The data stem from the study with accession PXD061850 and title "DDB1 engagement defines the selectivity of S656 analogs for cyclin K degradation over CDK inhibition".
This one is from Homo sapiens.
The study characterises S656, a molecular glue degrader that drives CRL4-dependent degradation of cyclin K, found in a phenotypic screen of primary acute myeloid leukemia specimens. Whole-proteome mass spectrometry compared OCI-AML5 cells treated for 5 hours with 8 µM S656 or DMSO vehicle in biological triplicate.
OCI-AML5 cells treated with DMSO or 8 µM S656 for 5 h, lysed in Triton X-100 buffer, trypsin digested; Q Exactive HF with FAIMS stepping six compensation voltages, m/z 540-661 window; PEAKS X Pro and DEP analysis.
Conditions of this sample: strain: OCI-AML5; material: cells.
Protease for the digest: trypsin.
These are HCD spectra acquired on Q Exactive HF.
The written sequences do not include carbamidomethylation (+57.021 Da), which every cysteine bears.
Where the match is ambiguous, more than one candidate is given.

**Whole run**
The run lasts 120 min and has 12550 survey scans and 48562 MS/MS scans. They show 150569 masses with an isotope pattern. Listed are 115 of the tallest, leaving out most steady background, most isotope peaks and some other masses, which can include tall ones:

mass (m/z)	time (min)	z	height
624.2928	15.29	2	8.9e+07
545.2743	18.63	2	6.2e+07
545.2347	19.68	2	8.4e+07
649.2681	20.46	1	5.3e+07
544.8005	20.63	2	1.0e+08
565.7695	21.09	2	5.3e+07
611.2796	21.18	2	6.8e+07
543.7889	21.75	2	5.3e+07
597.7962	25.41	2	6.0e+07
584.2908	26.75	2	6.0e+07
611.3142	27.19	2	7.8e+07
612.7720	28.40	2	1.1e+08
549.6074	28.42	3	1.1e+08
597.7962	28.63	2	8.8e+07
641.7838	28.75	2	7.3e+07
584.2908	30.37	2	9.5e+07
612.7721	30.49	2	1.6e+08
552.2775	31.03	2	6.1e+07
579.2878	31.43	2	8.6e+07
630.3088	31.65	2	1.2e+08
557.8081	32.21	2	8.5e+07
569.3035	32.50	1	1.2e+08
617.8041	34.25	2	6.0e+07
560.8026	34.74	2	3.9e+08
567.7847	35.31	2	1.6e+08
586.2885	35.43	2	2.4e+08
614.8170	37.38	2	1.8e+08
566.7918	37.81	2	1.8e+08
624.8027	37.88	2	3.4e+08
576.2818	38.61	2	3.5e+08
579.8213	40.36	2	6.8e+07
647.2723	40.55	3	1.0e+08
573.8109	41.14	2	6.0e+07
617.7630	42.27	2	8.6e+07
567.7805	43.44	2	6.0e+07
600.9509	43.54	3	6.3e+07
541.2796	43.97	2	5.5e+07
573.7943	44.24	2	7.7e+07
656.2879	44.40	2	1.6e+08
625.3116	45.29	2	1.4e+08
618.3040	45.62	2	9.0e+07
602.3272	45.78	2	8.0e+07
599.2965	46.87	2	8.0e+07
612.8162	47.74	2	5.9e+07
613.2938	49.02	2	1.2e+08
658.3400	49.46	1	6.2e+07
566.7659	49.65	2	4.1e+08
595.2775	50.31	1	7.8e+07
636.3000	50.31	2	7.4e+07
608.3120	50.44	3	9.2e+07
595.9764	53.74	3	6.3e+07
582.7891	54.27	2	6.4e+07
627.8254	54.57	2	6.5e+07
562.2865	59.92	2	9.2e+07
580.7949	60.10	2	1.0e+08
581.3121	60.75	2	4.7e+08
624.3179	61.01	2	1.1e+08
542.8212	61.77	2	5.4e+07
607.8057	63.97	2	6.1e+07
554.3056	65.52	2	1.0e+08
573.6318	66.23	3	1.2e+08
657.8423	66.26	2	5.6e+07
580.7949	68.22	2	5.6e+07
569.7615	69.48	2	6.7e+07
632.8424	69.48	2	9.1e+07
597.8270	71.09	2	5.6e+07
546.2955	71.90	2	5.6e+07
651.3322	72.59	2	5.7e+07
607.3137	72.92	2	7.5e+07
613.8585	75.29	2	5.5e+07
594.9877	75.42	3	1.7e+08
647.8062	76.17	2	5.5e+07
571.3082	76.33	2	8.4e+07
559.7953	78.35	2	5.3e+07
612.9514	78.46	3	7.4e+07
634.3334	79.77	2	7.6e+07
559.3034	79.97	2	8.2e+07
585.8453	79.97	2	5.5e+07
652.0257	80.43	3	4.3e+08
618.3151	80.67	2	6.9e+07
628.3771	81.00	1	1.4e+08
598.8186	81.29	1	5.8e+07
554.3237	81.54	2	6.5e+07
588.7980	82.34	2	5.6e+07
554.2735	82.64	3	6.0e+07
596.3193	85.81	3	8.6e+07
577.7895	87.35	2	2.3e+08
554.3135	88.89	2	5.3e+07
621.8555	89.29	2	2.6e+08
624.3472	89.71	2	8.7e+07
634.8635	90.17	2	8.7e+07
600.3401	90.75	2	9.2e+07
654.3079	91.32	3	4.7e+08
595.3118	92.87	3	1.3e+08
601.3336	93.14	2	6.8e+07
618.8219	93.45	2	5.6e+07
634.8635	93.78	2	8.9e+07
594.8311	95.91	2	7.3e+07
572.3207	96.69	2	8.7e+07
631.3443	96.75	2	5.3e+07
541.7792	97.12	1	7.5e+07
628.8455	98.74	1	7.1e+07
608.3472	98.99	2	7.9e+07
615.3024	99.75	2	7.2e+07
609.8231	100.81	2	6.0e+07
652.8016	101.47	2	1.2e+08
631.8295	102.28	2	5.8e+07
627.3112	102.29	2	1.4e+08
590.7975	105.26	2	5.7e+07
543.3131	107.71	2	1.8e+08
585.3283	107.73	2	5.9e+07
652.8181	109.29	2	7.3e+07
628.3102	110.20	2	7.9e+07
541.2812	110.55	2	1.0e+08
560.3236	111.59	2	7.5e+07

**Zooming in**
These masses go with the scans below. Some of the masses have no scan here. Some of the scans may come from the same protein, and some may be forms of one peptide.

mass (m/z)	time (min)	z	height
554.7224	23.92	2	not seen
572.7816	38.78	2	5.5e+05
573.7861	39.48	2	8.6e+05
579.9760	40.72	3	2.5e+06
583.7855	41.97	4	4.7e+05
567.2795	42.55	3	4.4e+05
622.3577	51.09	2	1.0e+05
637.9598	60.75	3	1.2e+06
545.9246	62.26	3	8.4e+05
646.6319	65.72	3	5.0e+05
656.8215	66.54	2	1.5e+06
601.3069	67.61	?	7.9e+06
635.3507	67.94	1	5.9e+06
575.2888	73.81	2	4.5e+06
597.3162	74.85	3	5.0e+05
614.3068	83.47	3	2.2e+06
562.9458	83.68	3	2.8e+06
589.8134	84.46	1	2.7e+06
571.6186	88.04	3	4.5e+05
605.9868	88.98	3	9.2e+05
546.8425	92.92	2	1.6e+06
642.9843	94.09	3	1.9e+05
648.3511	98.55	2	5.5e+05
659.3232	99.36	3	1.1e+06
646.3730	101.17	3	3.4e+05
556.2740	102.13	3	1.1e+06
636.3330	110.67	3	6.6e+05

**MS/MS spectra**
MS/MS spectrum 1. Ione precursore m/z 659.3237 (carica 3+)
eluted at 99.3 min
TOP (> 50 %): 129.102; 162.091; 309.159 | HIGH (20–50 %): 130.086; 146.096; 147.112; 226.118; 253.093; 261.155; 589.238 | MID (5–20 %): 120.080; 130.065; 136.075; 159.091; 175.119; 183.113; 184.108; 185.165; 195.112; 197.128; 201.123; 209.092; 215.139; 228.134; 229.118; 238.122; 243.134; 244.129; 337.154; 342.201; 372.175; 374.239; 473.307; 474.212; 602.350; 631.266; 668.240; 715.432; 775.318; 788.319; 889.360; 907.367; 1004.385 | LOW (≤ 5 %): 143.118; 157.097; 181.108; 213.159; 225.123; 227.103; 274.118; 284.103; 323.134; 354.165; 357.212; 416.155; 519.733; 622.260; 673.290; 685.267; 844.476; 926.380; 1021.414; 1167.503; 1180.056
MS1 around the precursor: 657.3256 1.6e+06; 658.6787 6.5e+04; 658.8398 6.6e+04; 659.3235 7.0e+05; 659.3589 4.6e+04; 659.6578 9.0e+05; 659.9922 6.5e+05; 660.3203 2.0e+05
Peak labels: {"120.080": "F immonium", "129.102": "y1-H2O", "130.086": "y1-NH3", "136.075": "Y immonium", "146.096": "a1", "147.112": "y1", "159.091": "W immonium", "185.165": "internal-VL-CO", "201.123": "internal-EV-CO", "213.159": "internal-VL", "215.139": "internal-EI-CO", "225.123": "internal-EI-H2O", "228.134": "internal-LN", "229.118": "internal-EV", "243.134": "internal-EI", "244.129": "y2-NH3", "253.093": "internal-HD", "261.155": "y2", "309.159": "a2", "337.154": "b2", "342.201": "internal-IEV", "354.165": "internal-EIE-H2O", "357.212": "y3-NH3", "372.175": "internal-EIE", "374.239": "y3", "416.155": "internal-YHD", "473.307": "y4", "474.212": "b3", "589.238": "b4", "602.350": "y5", "622.260": "b9-H2O²⁺", "631.266": "b9²⁺", "715.432": "y6", "775.318": "b5", "844.476": "y7", "889.360": "b6", "1004.385": "b7"}
Candidate: (+26)-FYHDWNDKEIEVLNK, 0.85
From: Obg-like ATPase 1 (OLA1, Q9NTK5)

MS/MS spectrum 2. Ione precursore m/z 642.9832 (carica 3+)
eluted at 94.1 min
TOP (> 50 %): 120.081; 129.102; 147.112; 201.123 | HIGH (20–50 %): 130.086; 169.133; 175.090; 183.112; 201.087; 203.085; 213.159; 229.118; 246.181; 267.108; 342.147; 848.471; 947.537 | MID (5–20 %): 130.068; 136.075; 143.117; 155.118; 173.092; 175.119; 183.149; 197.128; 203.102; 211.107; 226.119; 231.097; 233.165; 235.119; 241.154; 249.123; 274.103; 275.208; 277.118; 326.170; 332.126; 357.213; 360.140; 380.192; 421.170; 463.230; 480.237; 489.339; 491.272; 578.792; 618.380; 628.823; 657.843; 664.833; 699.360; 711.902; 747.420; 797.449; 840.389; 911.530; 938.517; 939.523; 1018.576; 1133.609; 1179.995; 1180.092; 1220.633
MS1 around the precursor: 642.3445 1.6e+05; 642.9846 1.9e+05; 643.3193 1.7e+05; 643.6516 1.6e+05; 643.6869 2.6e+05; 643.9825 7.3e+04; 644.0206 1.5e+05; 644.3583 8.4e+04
Peak labels: {"120.081": "F immonium", "129.102": "y1-H2O", "130.086": "y1-NH3", "147.112": "y1", "201.123": "a2", "211.107": "b2-H2O", "229.118": "b2", "274.103": "internal-SDA", "275.208": "y2", "332.126": "internal-MAE", "342.147": "b3-H2O", "360.140": "internal-TEE", "421.170": "internal-FSDA", "489.339": "y4", "618.380": "y5", "747.420": "y6", "848.471": "y7", "947.537": "y8", "1018.576": "y9", "1133.609": "y10", "1220.633": "y11"}
Candidate: EVMAEFSDAVTEETLKK, 0.99
From: Prolyl 3-hydroxylase OGFOD1 (OGFOD1, Q8N543)

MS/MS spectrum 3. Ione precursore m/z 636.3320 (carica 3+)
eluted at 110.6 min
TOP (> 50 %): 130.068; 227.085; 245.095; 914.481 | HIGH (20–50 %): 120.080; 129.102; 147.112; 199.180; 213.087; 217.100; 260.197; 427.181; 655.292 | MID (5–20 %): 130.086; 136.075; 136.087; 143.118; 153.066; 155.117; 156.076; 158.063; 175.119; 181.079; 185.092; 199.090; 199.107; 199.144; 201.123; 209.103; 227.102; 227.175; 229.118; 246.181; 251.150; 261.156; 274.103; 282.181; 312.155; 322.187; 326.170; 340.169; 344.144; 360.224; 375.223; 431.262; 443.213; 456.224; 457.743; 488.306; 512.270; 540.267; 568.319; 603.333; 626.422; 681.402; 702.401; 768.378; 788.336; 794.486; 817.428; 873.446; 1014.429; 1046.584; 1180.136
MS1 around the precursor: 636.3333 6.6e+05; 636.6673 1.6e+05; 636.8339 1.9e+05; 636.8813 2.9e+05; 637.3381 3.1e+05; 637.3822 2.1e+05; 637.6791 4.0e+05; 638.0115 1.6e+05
Peak labels: {"129.102": "y1-H2O", "130.086": "y1-NH3", "147.112": "y1", "155.117": "b1", "261.156": "y3", "360.224": "y4", "431.262": "y5", "456.224": "b3", "568.319": "y6", "681.402": "y7", "788.336": "b6", "794.486": "y8", "1014.429": "b8"}
Candidate: (+26)-KWDTCAPEVILHAVGGK, 0.35
From: 3'(2'),5'-bisphosphate nucleotidase 1 (BPNT1, O95861), if the peptide is right

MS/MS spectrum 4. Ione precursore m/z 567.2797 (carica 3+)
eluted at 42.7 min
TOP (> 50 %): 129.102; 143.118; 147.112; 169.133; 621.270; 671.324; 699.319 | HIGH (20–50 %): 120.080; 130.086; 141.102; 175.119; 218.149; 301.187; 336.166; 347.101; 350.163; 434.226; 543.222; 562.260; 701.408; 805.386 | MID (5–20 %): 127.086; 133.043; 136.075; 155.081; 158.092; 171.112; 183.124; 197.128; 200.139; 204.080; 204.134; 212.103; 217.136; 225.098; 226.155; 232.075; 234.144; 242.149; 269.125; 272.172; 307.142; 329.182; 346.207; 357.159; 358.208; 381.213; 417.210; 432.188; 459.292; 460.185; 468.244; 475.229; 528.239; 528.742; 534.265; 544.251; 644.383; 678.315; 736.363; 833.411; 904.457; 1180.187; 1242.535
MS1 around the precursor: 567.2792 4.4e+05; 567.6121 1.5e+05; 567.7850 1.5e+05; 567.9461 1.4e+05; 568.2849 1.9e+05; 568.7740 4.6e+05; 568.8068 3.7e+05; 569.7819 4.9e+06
Peak labels: {"129.102": "y1-H2O", "130.086": "y1-NH3", "133.043": "C(cam) immonium", "136.075": "Y immonium", "147.112": "y1", "183.124": "b1", "200.139": "y2-H2O", "218.149": "y2", "329.182": "y3-NH3", "346.207": "y3", "347.101": "internal-CAD", "350.163": "b5²⁺", "357.159": "internal-PVC", "459.292": "y4", "460.185": "internal-CADL", "475.229": "b3", "528.239": "b8²⁺", "528.742": "b8²⁺ iso1", "534.265": "a4", "543.222": "internal-PVCAD", "544.251": "b4-H2O", "562.260": "b4", "621.270": "b10²⁺", "671.324": "a5", "699.319": "b5", "805.386": "y7", "904.457": "y8"}
Candidate: (+26)-RYESHPVCADLQAK, 0.85
From: MICOS complex subunit MIC19 (CHCHD3, Q9NX63)

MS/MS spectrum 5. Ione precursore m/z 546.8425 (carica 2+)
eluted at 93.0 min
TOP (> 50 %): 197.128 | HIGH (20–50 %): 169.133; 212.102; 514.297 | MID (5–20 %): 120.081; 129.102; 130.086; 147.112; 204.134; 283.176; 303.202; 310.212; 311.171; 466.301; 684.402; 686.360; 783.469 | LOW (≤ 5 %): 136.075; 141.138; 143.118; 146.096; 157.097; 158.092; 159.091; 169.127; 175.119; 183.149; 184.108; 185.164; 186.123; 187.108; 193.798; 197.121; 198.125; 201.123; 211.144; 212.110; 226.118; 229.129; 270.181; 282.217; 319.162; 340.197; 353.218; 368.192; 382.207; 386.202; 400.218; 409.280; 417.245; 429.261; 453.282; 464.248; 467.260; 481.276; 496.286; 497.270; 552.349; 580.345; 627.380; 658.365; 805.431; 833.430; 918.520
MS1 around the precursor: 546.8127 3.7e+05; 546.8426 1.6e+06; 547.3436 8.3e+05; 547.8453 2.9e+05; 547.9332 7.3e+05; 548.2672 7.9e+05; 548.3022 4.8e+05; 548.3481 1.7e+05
Peak labels: {"129.102": "y1-H2O", "130.086": "y1-NH3", "147.112": "y1", "157.097": "internal-VG", "169.133": "a2", "183.149": "internal-LP-CO", "184.108": "internal-PN-CO", "186.123": "y2-H2O", "187.108": "y2-NH3", "197.128": "b2", "204.134": "y2", "211.144": "internal-LP", "212.102": "internal-PN", "270.181": "internal-GIV", "282.217": "a3", "303.202": "y3", "310.212": "b3", "311.171": "internal-PNV", "368.192": "internal-PNVG", "382.207": "internal-GLPN", "400.218": "y4-NH3", "409.280": "b4", "417.245": "y4", "466.301": "b5", "497.270": "y5-NH3", "514.297": "y5", "627.380": "y6", "684.402": "y7", "783.469": "y8"}
Candidate: (+26)-IGIVGLPNVGK, 0.90
From: Obg-like ATPase 1 (OLA1, Q9NTK5)

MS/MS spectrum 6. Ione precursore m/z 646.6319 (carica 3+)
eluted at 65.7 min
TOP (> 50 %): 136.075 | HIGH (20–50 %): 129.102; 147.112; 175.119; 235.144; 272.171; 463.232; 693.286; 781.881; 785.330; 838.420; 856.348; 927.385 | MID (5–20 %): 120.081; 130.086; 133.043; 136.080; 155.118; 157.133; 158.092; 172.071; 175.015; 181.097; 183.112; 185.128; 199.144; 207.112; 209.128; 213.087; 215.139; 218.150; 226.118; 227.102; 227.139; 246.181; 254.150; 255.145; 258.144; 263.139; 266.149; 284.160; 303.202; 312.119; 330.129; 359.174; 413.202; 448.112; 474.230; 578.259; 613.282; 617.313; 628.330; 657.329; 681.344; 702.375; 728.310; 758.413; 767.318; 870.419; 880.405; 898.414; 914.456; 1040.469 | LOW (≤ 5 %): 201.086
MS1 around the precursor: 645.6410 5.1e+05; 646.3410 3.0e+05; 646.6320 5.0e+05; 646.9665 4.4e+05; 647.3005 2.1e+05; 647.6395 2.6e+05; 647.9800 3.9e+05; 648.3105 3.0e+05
Peak labels: {"129.102": "y1-H2O", "130.086": "y1-NH3", "133.043": "C(cam) immonium", "136.075": "Y immonium", "147.112": "y1", "157.133": "internal-IA-CO", "185.128": "internal-IA", "201.086": "internal-EA", "246.181": "y2", "258.144": "internal-KE", "266.149": "b2-H2O", "284.160": "b2", "303.202": "y3", "312.119": "internal-EAE-H2O", "330.129": "internal-EAE", "413.202": "b3", "448.112": "internal-DDCG", "463.232": "y4", "578.259": "y5", "613.282": "b5", "693.286": "y6", "728.310": "b6", "767.318": "b7-H2O", "785.330": "b7", "856.348": "y7", "870.419": "a8", "880.405": "b8-H2O", "898.414": "b8", "927.385": "y8", "1040.469": "y9"}
Candidate: (+26)-EKEAEDGIIAYDDCGVK, 0.90
From: Cold shock domain-containing protein E1 (CSDE1, O75534)

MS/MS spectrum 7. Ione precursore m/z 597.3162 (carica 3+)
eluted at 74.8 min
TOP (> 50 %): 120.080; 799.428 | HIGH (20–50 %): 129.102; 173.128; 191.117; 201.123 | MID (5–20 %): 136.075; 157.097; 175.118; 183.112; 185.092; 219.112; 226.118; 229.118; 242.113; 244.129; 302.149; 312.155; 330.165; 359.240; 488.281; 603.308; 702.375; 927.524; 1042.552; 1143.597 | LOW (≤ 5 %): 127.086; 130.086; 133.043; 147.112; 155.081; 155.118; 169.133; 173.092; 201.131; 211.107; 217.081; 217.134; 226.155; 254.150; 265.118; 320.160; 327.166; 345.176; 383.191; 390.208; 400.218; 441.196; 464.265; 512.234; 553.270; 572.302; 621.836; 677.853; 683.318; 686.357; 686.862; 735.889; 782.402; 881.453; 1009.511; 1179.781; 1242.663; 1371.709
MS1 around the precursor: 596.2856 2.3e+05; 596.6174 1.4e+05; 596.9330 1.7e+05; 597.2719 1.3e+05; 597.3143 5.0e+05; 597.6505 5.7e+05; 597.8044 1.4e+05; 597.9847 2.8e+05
Peak labels: {"120.080": "F immonium", "155.081": "internal-AT-H2O", "173.092": "internal-AT", "173.128": "internal-TV-CO", "175.118": "y1", "183.112": "internal-TV-H2O", "191.117": "a2", "201.123": "internal-TV", "211.107": "internal-VE-H2O", "217.081": "internal-TD", "219.112": "b2", "226.155": "internal-KP", "229.118": "internal-VE", "244.129": "internal-DK", "302.149": "b3-H2O", "312.155": "internal-PVD", "320.160": "b3", "327.166": "internal-TDK-H2O", "330.165": "internal-TVE", "345.176": "internal-TDK", "359.240": "y3", "400.218": "y7²⁺", "441.196": "internal-PVDE", "464.265": "y8²⁺", "488.281": "y4", "512.234": "internal-PVDEA", "572.302": "y10²⁺", "603.308": "y5", "621.836": "y11²⁺", "686.357": "y12²⁺", "686.862": "y12²⁺ iso1", "702.375": "y6", "735.889": "y13²⁺", "782.402": "y7-NH3", "799.428": "y7", "927.524": "y8", "1042.552": "y9", "1143.597": "y10", "1242.663": "y11", "1371.709": "y12"}
Candidate: FATVEVTDKPVDEALR, 0.99
From: Heme-binding protein 1 (HEBP1, Q9NRV9)

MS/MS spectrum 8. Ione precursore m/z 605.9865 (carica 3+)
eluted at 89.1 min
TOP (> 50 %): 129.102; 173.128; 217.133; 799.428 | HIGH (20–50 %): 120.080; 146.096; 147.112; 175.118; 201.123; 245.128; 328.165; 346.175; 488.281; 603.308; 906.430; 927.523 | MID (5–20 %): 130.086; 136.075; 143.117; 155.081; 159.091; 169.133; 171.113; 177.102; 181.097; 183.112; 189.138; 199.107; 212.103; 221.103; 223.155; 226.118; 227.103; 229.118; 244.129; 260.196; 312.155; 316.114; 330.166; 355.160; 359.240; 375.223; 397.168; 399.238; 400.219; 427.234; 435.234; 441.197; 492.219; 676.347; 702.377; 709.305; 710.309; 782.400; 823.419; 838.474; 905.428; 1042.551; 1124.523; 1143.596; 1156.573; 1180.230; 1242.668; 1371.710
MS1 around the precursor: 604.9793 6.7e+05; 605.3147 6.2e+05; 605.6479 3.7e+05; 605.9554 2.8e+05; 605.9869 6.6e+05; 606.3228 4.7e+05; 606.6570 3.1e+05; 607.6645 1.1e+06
Compared with scan 7, the neutral mass is about 26.01 Da heavier. Shared peaks include that scan's y6, y7, y7²⁺, y8, y9, y10, y11 and y12. Moved by the same mass: that scan's b2 to 245.128, b3 to 346.175.
Peak labels: {"120.080": "F immonium", "146.096": "a1", "173.128": "internal-TV-CO", "175.118": "y1", "183.112": "internal-TV-H2O", "201.123": "internal-TV", "217.133": "a2", "229.118": "internal-VE", "244.129": "internal-DK", "245.128": "b2", "312.155": "internal-PVD", "316.114": "internal-DEA", "328.165": "b3-H2O", "330.166": "internal-TVE", "346.175": "b3", "359.240": "y3", "400.219": "y7²⁺", "427.234": "b4-H2O", "441.197": "internal-PVDE", "488.281": "y4", "603.308": "y5", "702.377": "y6", "782.400": "y7-NH3", "799.428": "y7", "927.523": "y8", "1042.551": "y9", "1143.596": "y10", "1242.668": "y11", "1371.710": "y12"}
Candidate: (+26)-FATVEVTDKPVDEALR, 0.85
From: Heme-binding protein 1 (HEBP1, Q9NRV9)

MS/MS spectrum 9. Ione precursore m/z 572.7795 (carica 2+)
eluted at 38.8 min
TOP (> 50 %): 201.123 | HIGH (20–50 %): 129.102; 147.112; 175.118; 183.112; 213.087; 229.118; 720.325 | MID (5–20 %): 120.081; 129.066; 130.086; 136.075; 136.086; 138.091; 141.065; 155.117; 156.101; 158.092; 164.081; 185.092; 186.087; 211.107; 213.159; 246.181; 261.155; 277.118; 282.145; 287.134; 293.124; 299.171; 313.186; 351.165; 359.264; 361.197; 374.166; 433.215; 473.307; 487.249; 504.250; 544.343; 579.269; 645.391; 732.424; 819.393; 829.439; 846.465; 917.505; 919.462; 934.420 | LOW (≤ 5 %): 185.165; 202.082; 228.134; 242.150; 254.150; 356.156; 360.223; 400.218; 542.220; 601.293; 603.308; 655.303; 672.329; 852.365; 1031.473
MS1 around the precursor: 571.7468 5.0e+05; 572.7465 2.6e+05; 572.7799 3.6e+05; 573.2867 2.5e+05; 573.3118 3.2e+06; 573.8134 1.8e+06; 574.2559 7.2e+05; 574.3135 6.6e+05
Peak labels: {"158.092": "y1-NH3", "175.118": "y1", "433.215": "y5", "504.250": "y6", "720.325": "y8", "819.393": "y9", "934.420": "y10", "1031.473": "y11"}
Candidate: LPDVSEAGGSGR, 0.90
From: F-BAR domain only protein 1 (FCHO1, O14526)
Likely also present: EVANSTANLVK/2 at m/z 573.31, with y1 147.112, b2 229.118, y2 246.181, y3 359.264, y4 473.307, y5 544.343, y6 645.391, y7 732.424, y8 846.465, y9 917.505

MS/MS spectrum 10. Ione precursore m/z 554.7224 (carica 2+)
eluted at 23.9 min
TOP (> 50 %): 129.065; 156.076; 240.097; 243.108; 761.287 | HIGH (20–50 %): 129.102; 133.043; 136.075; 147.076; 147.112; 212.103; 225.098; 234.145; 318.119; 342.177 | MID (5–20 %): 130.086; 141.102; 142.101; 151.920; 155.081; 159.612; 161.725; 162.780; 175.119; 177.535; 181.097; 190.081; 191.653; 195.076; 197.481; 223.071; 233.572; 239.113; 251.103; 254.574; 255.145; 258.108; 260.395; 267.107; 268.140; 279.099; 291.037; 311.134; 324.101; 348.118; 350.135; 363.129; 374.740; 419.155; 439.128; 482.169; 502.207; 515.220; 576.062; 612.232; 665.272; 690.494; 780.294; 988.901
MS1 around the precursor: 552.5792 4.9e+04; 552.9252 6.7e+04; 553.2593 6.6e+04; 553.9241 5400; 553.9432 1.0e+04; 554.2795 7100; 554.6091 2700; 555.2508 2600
Peak labels: no assignments
Candidate: no peptide assigned

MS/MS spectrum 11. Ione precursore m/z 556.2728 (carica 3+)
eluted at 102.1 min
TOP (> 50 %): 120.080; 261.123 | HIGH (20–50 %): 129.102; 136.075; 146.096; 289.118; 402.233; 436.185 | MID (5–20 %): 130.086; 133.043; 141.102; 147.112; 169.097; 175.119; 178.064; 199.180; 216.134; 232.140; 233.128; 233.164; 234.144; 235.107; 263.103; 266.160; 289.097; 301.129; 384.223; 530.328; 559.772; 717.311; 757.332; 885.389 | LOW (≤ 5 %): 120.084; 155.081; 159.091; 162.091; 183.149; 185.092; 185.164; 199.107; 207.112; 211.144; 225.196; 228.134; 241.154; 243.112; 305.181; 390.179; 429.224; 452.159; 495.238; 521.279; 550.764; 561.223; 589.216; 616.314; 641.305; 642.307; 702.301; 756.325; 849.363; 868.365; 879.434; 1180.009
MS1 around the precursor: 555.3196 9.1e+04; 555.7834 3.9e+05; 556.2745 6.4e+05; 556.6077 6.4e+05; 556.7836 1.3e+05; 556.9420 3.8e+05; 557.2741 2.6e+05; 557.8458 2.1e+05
Peak labels: {"120.080": "F immonium", "129.102": "y1-H2O", "130.086": "y1-NH3", "133.043": "C(cam) immonium", "136.075": "Y immonium", "141.102": "internal-PA-CO", "146.096": "a1", "147.112": "y1", "169.097": "internal-PA", "216.134": "y2-H2O", "234.144": "y2", "235.107": "internal-DF-CO", "261.123": "a2", "263.103": "internal-DF", "266.160": "internal-HK", "289.097": "internal-CQ", "289.118": "b2", "301.129": "internal-YH", "305.181": "y3", "384.223": "y4-H2O", "402.233": "y4", "429.224": "internal-YHK", "436.185": "b3", "452.159": "internal-CQY", "530.328": "y5", "550.764": "y9-H2O²⁺", "559.772": "y9²⁺", "589.216": "internal-CQYH", "616.314": "y10²⁺"}
Candidate: (+26)-FDFLCQYHKPASK, 0.85
From: Obg-like ATPase 1 (OLA1, Q9NTK5)

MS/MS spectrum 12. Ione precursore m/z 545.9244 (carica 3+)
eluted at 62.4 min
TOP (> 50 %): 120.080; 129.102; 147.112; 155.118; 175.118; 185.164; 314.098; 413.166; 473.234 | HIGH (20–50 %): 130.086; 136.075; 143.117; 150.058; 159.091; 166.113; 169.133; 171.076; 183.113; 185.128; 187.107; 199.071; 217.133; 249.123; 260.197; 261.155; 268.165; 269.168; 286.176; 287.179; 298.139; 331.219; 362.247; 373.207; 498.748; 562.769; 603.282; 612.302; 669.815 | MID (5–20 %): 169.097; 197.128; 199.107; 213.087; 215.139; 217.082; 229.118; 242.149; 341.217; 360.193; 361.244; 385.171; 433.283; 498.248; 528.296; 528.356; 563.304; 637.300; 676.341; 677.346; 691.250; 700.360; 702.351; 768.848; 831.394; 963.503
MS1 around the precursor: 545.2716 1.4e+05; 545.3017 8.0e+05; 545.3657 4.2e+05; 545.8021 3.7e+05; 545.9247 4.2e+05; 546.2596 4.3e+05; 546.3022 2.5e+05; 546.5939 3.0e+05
Peak labels: {"120.080": "F immonium", "155.118": "a2", "166.113": "y2²⁺", "175.118": "y1", "183.113": "b2", "298.139": "b3", "331.219": "y2", "360.193": "y6²⁺", "385.171": "a4", "413.166": "b4", "498.248": "y8²⁺", "562.769": "y9²⁺", "603.282": "y5-NH3", "612.302": "y10²⁺", "669.815": "y11²⁺", "702.351": "y6-NH3", "831.394": "y7-NH3"}
Candidate: (+26)-VGDDVEFEVSSDRR, 0.85
From: Cold shock domain-containing protein E1 (CSDE1, O75534)

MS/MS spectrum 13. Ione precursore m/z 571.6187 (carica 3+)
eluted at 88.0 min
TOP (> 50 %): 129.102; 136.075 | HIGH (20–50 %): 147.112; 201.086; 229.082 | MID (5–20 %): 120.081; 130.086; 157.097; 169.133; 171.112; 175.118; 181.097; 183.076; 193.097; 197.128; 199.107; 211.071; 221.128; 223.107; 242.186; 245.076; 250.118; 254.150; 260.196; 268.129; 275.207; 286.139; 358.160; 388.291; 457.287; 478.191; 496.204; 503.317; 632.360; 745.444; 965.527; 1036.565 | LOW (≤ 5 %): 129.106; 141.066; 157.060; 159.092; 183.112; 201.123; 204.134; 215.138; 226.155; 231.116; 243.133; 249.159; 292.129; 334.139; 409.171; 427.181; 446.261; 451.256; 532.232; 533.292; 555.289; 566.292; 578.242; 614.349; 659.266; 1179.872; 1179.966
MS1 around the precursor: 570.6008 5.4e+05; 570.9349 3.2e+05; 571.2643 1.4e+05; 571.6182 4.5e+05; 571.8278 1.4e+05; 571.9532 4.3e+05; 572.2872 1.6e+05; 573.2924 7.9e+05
Peak labels: {"129.102": "y1-H2O", "130.086": "y1-NH3", "136.075": "Y immonium", "147.112": "y1", "171.112": "internal-PT-CO", "181.097": "internal-PT-H2O", "199.107": "internal-PT", "201.086": "a2", "211.071": "b2-H2O", "215.138": "internal-IE-CO", "229.082": "b2", "242.186": "internal-LK", "243.133": "internal-IE", "245.076": "internal-ED", "268.129": "internal-PTS-H2O", "275.207": "y2", "286.139": "internal-PTS", "292.129": "internal-YAG", "358.160": "internal-IED", "388.291": "y3", "409.171": "b4-H2O", "427.181": "b4", "496.204": "b5-H2O", "503.317": "y4", "614.349": "y5-H2O", "632.360": "y5", "659.266": "b6-H2O", "745.444": "y6", "965.527": "y8", "1036.565": "y9"}
Candidate: (+26)-SDPTSYAGYIEDLKK, 0.85
From: Sodium/potassium-transporting ATPase subunit beta-3 (ATP1B3, P54709)

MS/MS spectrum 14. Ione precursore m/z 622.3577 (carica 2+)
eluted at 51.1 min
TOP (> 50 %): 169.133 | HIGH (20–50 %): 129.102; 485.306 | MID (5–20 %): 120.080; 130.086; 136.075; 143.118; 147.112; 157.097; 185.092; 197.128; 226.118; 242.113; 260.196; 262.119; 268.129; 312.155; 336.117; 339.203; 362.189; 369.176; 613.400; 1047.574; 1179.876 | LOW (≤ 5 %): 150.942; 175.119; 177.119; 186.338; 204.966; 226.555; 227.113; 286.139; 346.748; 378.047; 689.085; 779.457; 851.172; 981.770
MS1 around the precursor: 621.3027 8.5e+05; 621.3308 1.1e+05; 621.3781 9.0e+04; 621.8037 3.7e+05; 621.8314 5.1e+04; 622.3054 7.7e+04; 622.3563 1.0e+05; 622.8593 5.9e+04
Peak labels: {"129.102": "y1-H2O", "130.086": "y1-NH3", "136.075": "Y immonium", "147.112": "y1", "169.133": "a2", "197.128": "b2", "226.118": "internal-PQ", "260.196": "y2", "312.155": "b3", "336.117": "internal-DGY", "339.203": "internal-PQI", "369.176": "b4", "485.306": "y4", "613.400": "y5", "1047.574": "y9"}
Candidate: (+26)-AVDGYVKPQIK, 0.85
From: Signal transducer and activator of transcription 5A (STAT5A, P42229) (or a close relative)

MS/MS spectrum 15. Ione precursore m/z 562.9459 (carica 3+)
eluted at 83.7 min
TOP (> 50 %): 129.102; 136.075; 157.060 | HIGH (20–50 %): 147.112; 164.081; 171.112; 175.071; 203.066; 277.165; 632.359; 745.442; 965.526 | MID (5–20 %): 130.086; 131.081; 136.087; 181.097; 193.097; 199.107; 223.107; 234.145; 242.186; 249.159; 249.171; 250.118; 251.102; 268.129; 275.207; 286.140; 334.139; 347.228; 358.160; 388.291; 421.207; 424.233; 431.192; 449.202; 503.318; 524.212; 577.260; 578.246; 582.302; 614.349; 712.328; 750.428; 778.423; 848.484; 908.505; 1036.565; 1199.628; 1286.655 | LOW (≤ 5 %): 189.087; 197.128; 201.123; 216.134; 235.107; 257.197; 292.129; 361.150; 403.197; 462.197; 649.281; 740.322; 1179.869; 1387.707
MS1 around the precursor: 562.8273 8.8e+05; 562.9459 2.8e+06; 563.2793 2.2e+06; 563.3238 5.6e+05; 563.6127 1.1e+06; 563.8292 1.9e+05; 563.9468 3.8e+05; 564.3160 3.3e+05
Relative to scan 13, the neutral mass is about 26.02 Da lighter. Recurring here: scan 13's y1, y2, y3, y4, y5, y6, y8 and y9. Shifted by that mass: scan 13's b2 to 203.066.
Peak labels: {"129.102": "y1-H2O", "130.086": "y1-NH3", "136.075": "Y immonium", "147.112": "y1", "171.112": "internal-PT-CO", "175.071": "a2", "181.097": "internal-PT-H2O", "189.087": "internal-TS", "199.107": "internal-PT", "203.066": "b2", "223.107": "internal-SY-CO", "235.107": "internal-YA", "242.186": "internal-LK", "251.102": "internal-SY", "257.197": "y2-H2O", "268.129": "internal-PTS-H2O", "275.207": "y2", "286.140": "internal-PTS", "292.129": "internal-YAG", "358.160": "internal-IED", "388.291": "y3", "449.202": "internal-PTSY", "503.318": "y4", "577.260": "internal-PTSYAG", "614.349": "y5-H2O", "632.359": "y5", "745.442": "y6", "908.505": "y7", "965.526": "y8", "1036.565": "y9", "1199.628": "y10", "1286.655": "y11", "1387.707": "y12"}
Candidate: SDPTSYAGYIEDLKK, 0.99
From: Sodium/potassium-transporting ATPase subunit beta-3 (ATP1B3, P54709)

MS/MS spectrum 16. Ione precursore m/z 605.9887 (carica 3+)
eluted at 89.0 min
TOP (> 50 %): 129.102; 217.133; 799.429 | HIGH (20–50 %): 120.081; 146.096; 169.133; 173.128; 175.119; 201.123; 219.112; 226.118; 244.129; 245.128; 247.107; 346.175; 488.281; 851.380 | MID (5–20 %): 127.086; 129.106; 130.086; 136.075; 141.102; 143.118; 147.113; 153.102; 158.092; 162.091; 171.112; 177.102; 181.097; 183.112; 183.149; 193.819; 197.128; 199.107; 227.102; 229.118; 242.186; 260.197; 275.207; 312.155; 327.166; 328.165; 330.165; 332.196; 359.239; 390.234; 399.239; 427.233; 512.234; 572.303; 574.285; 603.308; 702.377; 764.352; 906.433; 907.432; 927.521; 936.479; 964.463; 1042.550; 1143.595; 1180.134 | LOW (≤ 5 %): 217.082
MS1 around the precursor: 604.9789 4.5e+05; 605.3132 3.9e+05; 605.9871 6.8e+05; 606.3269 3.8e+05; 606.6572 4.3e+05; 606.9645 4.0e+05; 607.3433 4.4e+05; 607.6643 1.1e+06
The same precursor as scan 8 and at about the same time. The peaks in common include that scan's y3, y4, y5, y6, y7, y8, y9 and y10.
Peak labels: {"120.081": "F immonium", "146.096": "a1", "158.092": "y1-NH3", "169.133": "internal-PV-CO", "173.128": "internal-TV-CO", "175.119": "y1", "183.112": "internal-TV-H2O", "197.128": "internal-PV", "201.123": "internal-TV", "217.082": "internal-TD", "217.133": "a2", "229.118": "internal-VE", "244.129": "internal-DK", "245.128": "b2", "312.155": "internal-PVD", "328.165": "b3-H2O", "330.165": "internal-TVE", "346.175": "b3", "359.239": "y3", "427.233": "b4-H2O", "488.281": "y4", "512.234": "internal-PVDEA", "572.303": "y10²⁺", "574.285": "b5", "603.308": "y5", "702.377": "y6", "799.429": "y7", "927.521": "y8", "1042.550": "y9", "1143.595": "y10"}
Candidate: (+26)-FATVEVTDKPVDEALR, 0.85
From: Heme-binding protein 1 (HEBP1, Q9NRV9)

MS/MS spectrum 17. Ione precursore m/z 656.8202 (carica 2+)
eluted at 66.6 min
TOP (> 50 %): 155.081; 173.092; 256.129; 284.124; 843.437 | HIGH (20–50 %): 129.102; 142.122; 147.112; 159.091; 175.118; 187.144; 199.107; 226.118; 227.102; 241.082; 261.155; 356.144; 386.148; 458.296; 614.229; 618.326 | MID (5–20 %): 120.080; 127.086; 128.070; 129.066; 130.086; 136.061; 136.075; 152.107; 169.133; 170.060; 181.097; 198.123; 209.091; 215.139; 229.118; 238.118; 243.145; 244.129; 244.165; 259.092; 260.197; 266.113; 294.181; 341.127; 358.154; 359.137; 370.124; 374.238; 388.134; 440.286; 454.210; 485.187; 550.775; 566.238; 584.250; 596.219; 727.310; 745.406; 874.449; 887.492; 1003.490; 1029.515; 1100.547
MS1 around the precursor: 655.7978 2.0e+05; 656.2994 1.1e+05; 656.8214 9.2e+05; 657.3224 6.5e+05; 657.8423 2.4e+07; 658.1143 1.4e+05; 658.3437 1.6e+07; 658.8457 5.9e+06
Peak labels: {"128.070": "a1", "129.102": "y1-H2O", "130.086": "y1-NH3", "147.112": "y1", "159.091": "W immonium", "256.129": "a2", "260.197": "y2", "266.113": "b2-H2O", "284.124": "b2", "341.127": "internal-CPT-H2O", "359.137": "internal-CPT", "386.148": "internal-PQC", "440.286": "y4-H2O", "458.296": "y4", "584.250": "internal-PQCPT", "618.326": "y5", "843.437": "y7", "1029.515": "y8"}
Candidate: (+26)-EQWPQCPTIK, 0.85
From: Cathepsin B (CTSB, P07858)

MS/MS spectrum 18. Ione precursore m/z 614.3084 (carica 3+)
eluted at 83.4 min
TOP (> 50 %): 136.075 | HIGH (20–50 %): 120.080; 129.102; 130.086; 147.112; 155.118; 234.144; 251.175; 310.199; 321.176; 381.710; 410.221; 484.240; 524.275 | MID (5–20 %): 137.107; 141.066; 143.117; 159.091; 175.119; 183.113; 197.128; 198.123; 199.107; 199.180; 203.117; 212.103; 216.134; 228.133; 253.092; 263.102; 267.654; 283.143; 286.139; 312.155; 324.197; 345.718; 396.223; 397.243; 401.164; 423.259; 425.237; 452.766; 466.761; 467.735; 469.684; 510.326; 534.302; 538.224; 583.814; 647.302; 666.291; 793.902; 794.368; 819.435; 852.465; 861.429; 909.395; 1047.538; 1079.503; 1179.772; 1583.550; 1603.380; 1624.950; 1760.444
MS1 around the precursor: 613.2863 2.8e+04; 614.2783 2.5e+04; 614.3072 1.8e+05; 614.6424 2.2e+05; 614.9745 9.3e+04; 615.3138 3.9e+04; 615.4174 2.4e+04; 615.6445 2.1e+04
Peak labels: {"120.080": "F immonium", "129.102": "y1-H2O", "130.086": "y1-NH3", "136.075": "Y immonium", "147.112": "y1", "216.134": "y2-H2O", "234.144": "y2", "251.175": "b2-NH3", "253.092": "internal-HD", "263.102": "internal-DF", "286.139": "internal-DGL", "321.176": "y3", "324.197": "b5²⁺", "381.710": "b6²⁺", "397.243": "b3", "401.164": "internal-DGLD", "410.221": "b7²⁺", "466.761": "b8²⁺", "484.240": "y4", "510.326": "b4", "524.275": "b9²⁺", "647.302": "y5", "666.291": "y11²⁺", "794.368": "y6", "819.435": "b7", "909.395": "y7", "1047.538": "b9", "1079.503": "y9"}
Candidate: (+26)-IKEIHDGLDFYYSSK, 0.90
From: 60S ribosomal export protein NMD3 (NMD3, Q96D46)

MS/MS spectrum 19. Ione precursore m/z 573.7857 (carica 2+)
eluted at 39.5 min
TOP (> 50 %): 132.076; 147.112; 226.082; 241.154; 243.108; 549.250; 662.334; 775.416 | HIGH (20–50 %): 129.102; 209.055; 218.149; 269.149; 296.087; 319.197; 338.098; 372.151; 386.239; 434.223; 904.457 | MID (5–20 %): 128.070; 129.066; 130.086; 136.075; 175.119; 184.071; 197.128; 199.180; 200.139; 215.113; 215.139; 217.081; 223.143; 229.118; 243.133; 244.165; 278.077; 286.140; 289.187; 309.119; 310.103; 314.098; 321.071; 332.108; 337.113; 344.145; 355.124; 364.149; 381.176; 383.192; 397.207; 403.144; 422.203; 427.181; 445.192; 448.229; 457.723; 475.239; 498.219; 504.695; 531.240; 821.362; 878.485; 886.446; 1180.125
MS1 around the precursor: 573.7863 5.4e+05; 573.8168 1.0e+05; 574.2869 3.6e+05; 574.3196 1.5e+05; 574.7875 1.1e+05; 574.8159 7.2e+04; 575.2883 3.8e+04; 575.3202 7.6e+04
Peak labels: {"129.102": "y1-H2O", "130.086": "y1-NH3", "147.112": "y1", "200.139": "y2-H2O", "215.113": "a2", "215.139": "internal-EI-CO", "217.081": "internal-DT", "218.149": "y2", "226.082": "b2-NH3", "229.118": "internal-LD", "243.108": "b2", "243.133": "internal-EI", "314.098": "internal-DDT-H2O", "319.197": "y3", "332.108": "internal-DDT", "344.145": "internal-LDD", "355.124": "b3-NH3", "372.151": "b3", "403.144": "internal-DDTA", "434.223": "y4", "445.192": "internal-LDDT", "531.240": "y5-H2O", "549.250": "y5", "662.334": "y6", "775.416": "y7", "886.446": "y8-H2O", "904.457": "y8"}
Candidate: NQEILDDTAK, 0.99
From: Transport and Golgi organization protein 1 homolog (MIA3, Q5JRA6)

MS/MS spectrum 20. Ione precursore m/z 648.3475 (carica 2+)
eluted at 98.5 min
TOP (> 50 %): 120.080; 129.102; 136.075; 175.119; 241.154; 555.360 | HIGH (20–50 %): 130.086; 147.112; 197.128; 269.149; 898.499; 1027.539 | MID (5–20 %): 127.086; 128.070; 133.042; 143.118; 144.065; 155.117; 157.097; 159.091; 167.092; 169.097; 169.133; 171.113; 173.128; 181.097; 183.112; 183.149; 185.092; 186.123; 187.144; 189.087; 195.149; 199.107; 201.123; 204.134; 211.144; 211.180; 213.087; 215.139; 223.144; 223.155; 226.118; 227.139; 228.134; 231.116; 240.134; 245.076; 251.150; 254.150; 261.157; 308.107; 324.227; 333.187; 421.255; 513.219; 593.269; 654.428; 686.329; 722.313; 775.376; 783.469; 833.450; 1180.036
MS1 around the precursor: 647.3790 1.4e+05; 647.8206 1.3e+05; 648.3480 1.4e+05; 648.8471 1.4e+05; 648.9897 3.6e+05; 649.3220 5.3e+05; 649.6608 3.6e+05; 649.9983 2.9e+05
Peak labels: {"128.070": "a1", "175.119": "y1", "241.154": "a2", "269.149": "b2", "324.227": "internal-PIL", "513.219": "b4", "555.360": "y5", "654.428": "y6", "783.469": "y7", "898.499": "y8", "1027.539": "y9"}
Candidate: (+26)-ELEDEVPILGR, 0.85
From: Transport and Golgi organization protein 1 homolog (MIA3, Q5JRA6)

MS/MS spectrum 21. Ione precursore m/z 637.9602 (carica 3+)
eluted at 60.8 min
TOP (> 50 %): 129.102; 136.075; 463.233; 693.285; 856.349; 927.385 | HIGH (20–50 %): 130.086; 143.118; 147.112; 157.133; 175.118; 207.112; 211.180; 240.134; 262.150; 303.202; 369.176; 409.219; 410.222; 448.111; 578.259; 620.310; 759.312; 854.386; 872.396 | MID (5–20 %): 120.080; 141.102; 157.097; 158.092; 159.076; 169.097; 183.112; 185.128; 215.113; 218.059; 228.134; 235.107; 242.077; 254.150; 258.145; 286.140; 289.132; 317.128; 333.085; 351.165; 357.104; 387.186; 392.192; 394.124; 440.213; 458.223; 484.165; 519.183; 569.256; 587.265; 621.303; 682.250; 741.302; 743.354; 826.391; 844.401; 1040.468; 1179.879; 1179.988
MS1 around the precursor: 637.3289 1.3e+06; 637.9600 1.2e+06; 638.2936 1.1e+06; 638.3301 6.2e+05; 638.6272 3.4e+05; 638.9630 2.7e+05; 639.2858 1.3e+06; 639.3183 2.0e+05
Relative to scan 6, this peptide measures about 26.02 Da lighter. Recurring here: scan 6's y1, y3, y4, y5, y6, y7, y8 and y9. Shifted by that mass: that scan's b2 to 258.145, b3 to 387.186, b5 to 587.265, b7 to 759.312, b8 to 872.396.
Peak labels: {"129.102": "y1-H2O", "130.086": "y1-NH3", "136.075": "Y immonium", "147.112": "y1", "157.097": "internal-GV", "157.133": "internal-IA-CO", "185.128": "internal-IA", "207.112": "internal-AY-CO", "218.059": "internal-CG", "235.107": "internal-AY", "240.134": "b2-H2O", "258.145": "b2", "286.140": "internal-DGI", "303.202": "y3", "317.128": "internal-CGV", "333.085": "internal-DCG", "369.176": "b3-H2O", "387.186": "b3", "394.124": "internal-YDD", "440.213": "b4-H2O", "448.111": "internal-DDCG", "458.223": "b4", "463.233": "y4", "569.256": "b5-H2O", "578.259": "y5", "587.265": "b5", "693.285": "y6", "741.302": "b7-H2O", "759.312": "b7", "844.401": "a8", "854.386": "b8-H2O", "856.349": "y7", "872.396": "b8", "927.385": "y8", "1040.468": "y9"}
Candidate: EKEAEDGIIAYDDCGVK, 0.99
From: Cold shock domain-containing protein E1 (CSDE1, O75534)

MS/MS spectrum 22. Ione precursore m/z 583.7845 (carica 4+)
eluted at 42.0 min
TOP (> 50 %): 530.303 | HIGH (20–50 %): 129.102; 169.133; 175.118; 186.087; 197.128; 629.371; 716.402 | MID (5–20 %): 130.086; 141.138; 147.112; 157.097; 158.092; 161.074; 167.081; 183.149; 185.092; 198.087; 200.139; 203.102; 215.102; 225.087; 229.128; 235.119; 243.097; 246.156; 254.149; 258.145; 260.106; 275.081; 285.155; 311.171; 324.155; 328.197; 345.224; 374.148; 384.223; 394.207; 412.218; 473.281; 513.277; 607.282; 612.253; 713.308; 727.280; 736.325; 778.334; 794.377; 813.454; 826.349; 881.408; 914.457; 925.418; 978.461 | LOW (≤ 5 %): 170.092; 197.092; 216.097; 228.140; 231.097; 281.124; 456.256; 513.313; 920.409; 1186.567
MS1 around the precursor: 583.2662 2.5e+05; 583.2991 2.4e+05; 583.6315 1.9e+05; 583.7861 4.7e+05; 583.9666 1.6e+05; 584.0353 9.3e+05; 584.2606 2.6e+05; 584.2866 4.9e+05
Peak labels: {"129.102": "internal-VG-CO", "157.097": "internal-VG", "158.092": "y1-NH3", "167.081": "internal-PS-H2O", "169.133": "a2", "175.118": "y1", "185.092": "internal-PS", "186.087": "internal-GQ", "197.128": "b2", "198.087": "internal-NT-H2O", "203.102": "internal-TE-CO", "216.097": "internal-NT", "229.128": "y2-NH3", "231.097": "internal-TE", "235.119": "internal-PH", "246.156": "y2", "258.145": "internal-KE", "285.155": "internal-VGQ", "311.171": "b3", "328.197": "y3-NH3", "345.224": "y3", "384.223": "a4", "394.207": "b4-H2O", "412.218": "b4", "456.256": "y4-NH3", "473.281": "y4", "513.277": "y5-NH3", "530.303": "y5", "607.282": "internal-PHKED", "629.371": "y6", "713.308": "b7", "716.402": "y7", "736.325": "internal-PHKEDE", "813.454": "y8", "1186.567": "y11"}
Candidate: (+26)-IGNTEDGAPHKEDEPSVGQVAR, 0.90
From: (E3-independent) E2 ubiquitin-conjugating enzyme (UBE2O, Q9C0C9)

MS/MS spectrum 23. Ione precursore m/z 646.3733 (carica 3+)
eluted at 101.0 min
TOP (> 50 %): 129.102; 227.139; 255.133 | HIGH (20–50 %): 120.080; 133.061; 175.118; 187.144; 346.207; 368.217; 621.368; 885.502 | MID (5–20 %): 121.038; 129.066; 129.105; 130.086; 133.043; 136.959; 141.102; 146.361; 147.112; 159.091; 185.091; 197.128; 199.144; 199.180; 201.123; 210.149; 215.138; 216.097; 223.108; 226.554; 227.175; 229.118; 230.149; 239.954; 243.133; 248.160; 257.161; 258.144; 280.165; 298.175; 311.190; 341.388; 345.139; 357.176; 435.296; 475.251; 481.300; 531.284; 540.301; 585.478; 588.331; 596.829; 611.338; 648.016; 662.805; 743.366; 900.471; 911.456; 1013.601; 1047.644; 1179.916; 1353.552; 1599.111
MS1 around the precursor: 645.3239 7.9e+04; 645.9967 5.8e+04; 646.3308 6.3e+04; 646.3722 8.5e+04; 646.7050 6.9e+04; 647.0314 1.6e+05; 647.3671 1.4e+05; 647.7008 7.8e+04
Peak labels: {"129.102": "y1-H2O", "130.086": "y1-NH3", "147.112": "y1", "227.139": "a2", "255.133": "b2", "257.161": "y2-H2O", "258.144": "y2-NH3", "280.165": "internal-PSI-H2O", "298.175": "internal-PSI", "345.139": "internal-ETN", "346.207": "y3", "368.217": "b3", "475.251": "y4", "481.300": "b4", "540.301": "internal-PSILE", "588.331": "y5", "611.338": "internal-PSILEA", "885.502": "y8", "1013.601": "y9"}
Candidate: (+26)-LDIIETNVKPSILEAQK, 0.85
From: Elongator complex protein 1 (ELP1, O95163)

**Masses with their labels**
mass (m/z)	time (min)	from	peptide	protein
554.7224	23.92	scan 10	unlabelled	-
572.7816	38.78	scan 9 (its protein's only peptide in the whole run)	LPDVSEAGGSGR	FCHO1 (rests on one peptide)
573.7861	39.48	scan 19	NQEILDDTAK	MIA3
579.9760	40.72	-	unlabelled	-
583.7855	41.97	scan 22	(+26)-IGNTEDGAPHKEDEPSVGQVAR	UBE2O
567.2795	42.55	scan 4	(+26)-RYESHPVCADLQAK	CHCHD3
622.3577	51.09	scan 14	(+26)-AVDGYVKPQIK	STAT5A (or a close relative)
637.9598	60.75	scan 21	EKEAEDGIIAYDDCGVK	CSDE1
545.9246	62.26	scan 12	(+26)-VGDDVEFEVSSDRR	CSDE1
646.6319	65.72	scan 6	(+26)-EKEAEDGIIAYDDCGVK	CSDE1
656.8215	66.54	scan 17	(+26)-EQWPQCPTIK	CTSB
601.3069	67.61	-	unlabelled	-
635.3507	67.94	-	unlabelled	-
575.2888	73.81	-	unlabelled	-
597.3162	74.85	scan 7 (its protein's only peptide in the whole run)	FATVEVTDKPVDEALR	HEBP1 (rests on one peptide)
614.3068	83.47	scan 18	(+26)-IKEIHDGLDFYYSSK	NMD3
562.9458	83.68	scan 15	SDPTSYAGYIEDLKK	ATP1B3
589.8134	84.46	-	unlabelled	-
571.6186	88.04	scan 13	(+26)-SDPTSYAGYIEDLKK	ATP1B3
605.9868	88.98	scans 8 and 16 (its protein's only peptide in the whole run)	(+26)-FATVEVTDKPVDEALR	HEBP1 (rests on one peptide)
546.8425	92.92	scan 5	(+26)-IGIVGLPNVGK	OLA1
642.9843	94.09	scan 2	EVMAEFSDAVTEETLKK	OGFOD1
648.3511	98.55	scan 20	(+26)-ELEDEVPILGR	MIA3
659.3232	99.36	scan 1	(+26)-FYHDWNDKEIEVLNK	OLA1
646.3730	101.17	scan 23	(+26)-LDIIETNVKPSILEAQK	ELP1
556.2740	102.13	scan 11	(+26)-FDFLCQYHKPASK	OLA1
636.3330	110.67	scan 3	(+26)-KWDTCAPEVILHAVGGK (only a guess)	BPNT1, if the peptide is right

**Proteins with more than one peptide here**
- Scans 1, 5 and 11: 3 peptides of Obg-like ATPase 1 (OLA1, Q9NTK5). These scans cover residues 25-35, 71-83 and 202-216 of its 396 residues.
- Scans 6, 12 and 21: 2 peptides of Cold shock domain-containing protein E1 (CSDE1, O75534). These scans cover residues 65-78 and 451-467 of its 798 residues.
- Scans 19 and 20: 2 peptides of Transport and Golgi organization protein 1 homolog (MIA3, Q5JRA6). These scans cover residues 643-653 and 1275-1284 of its 1907 residues.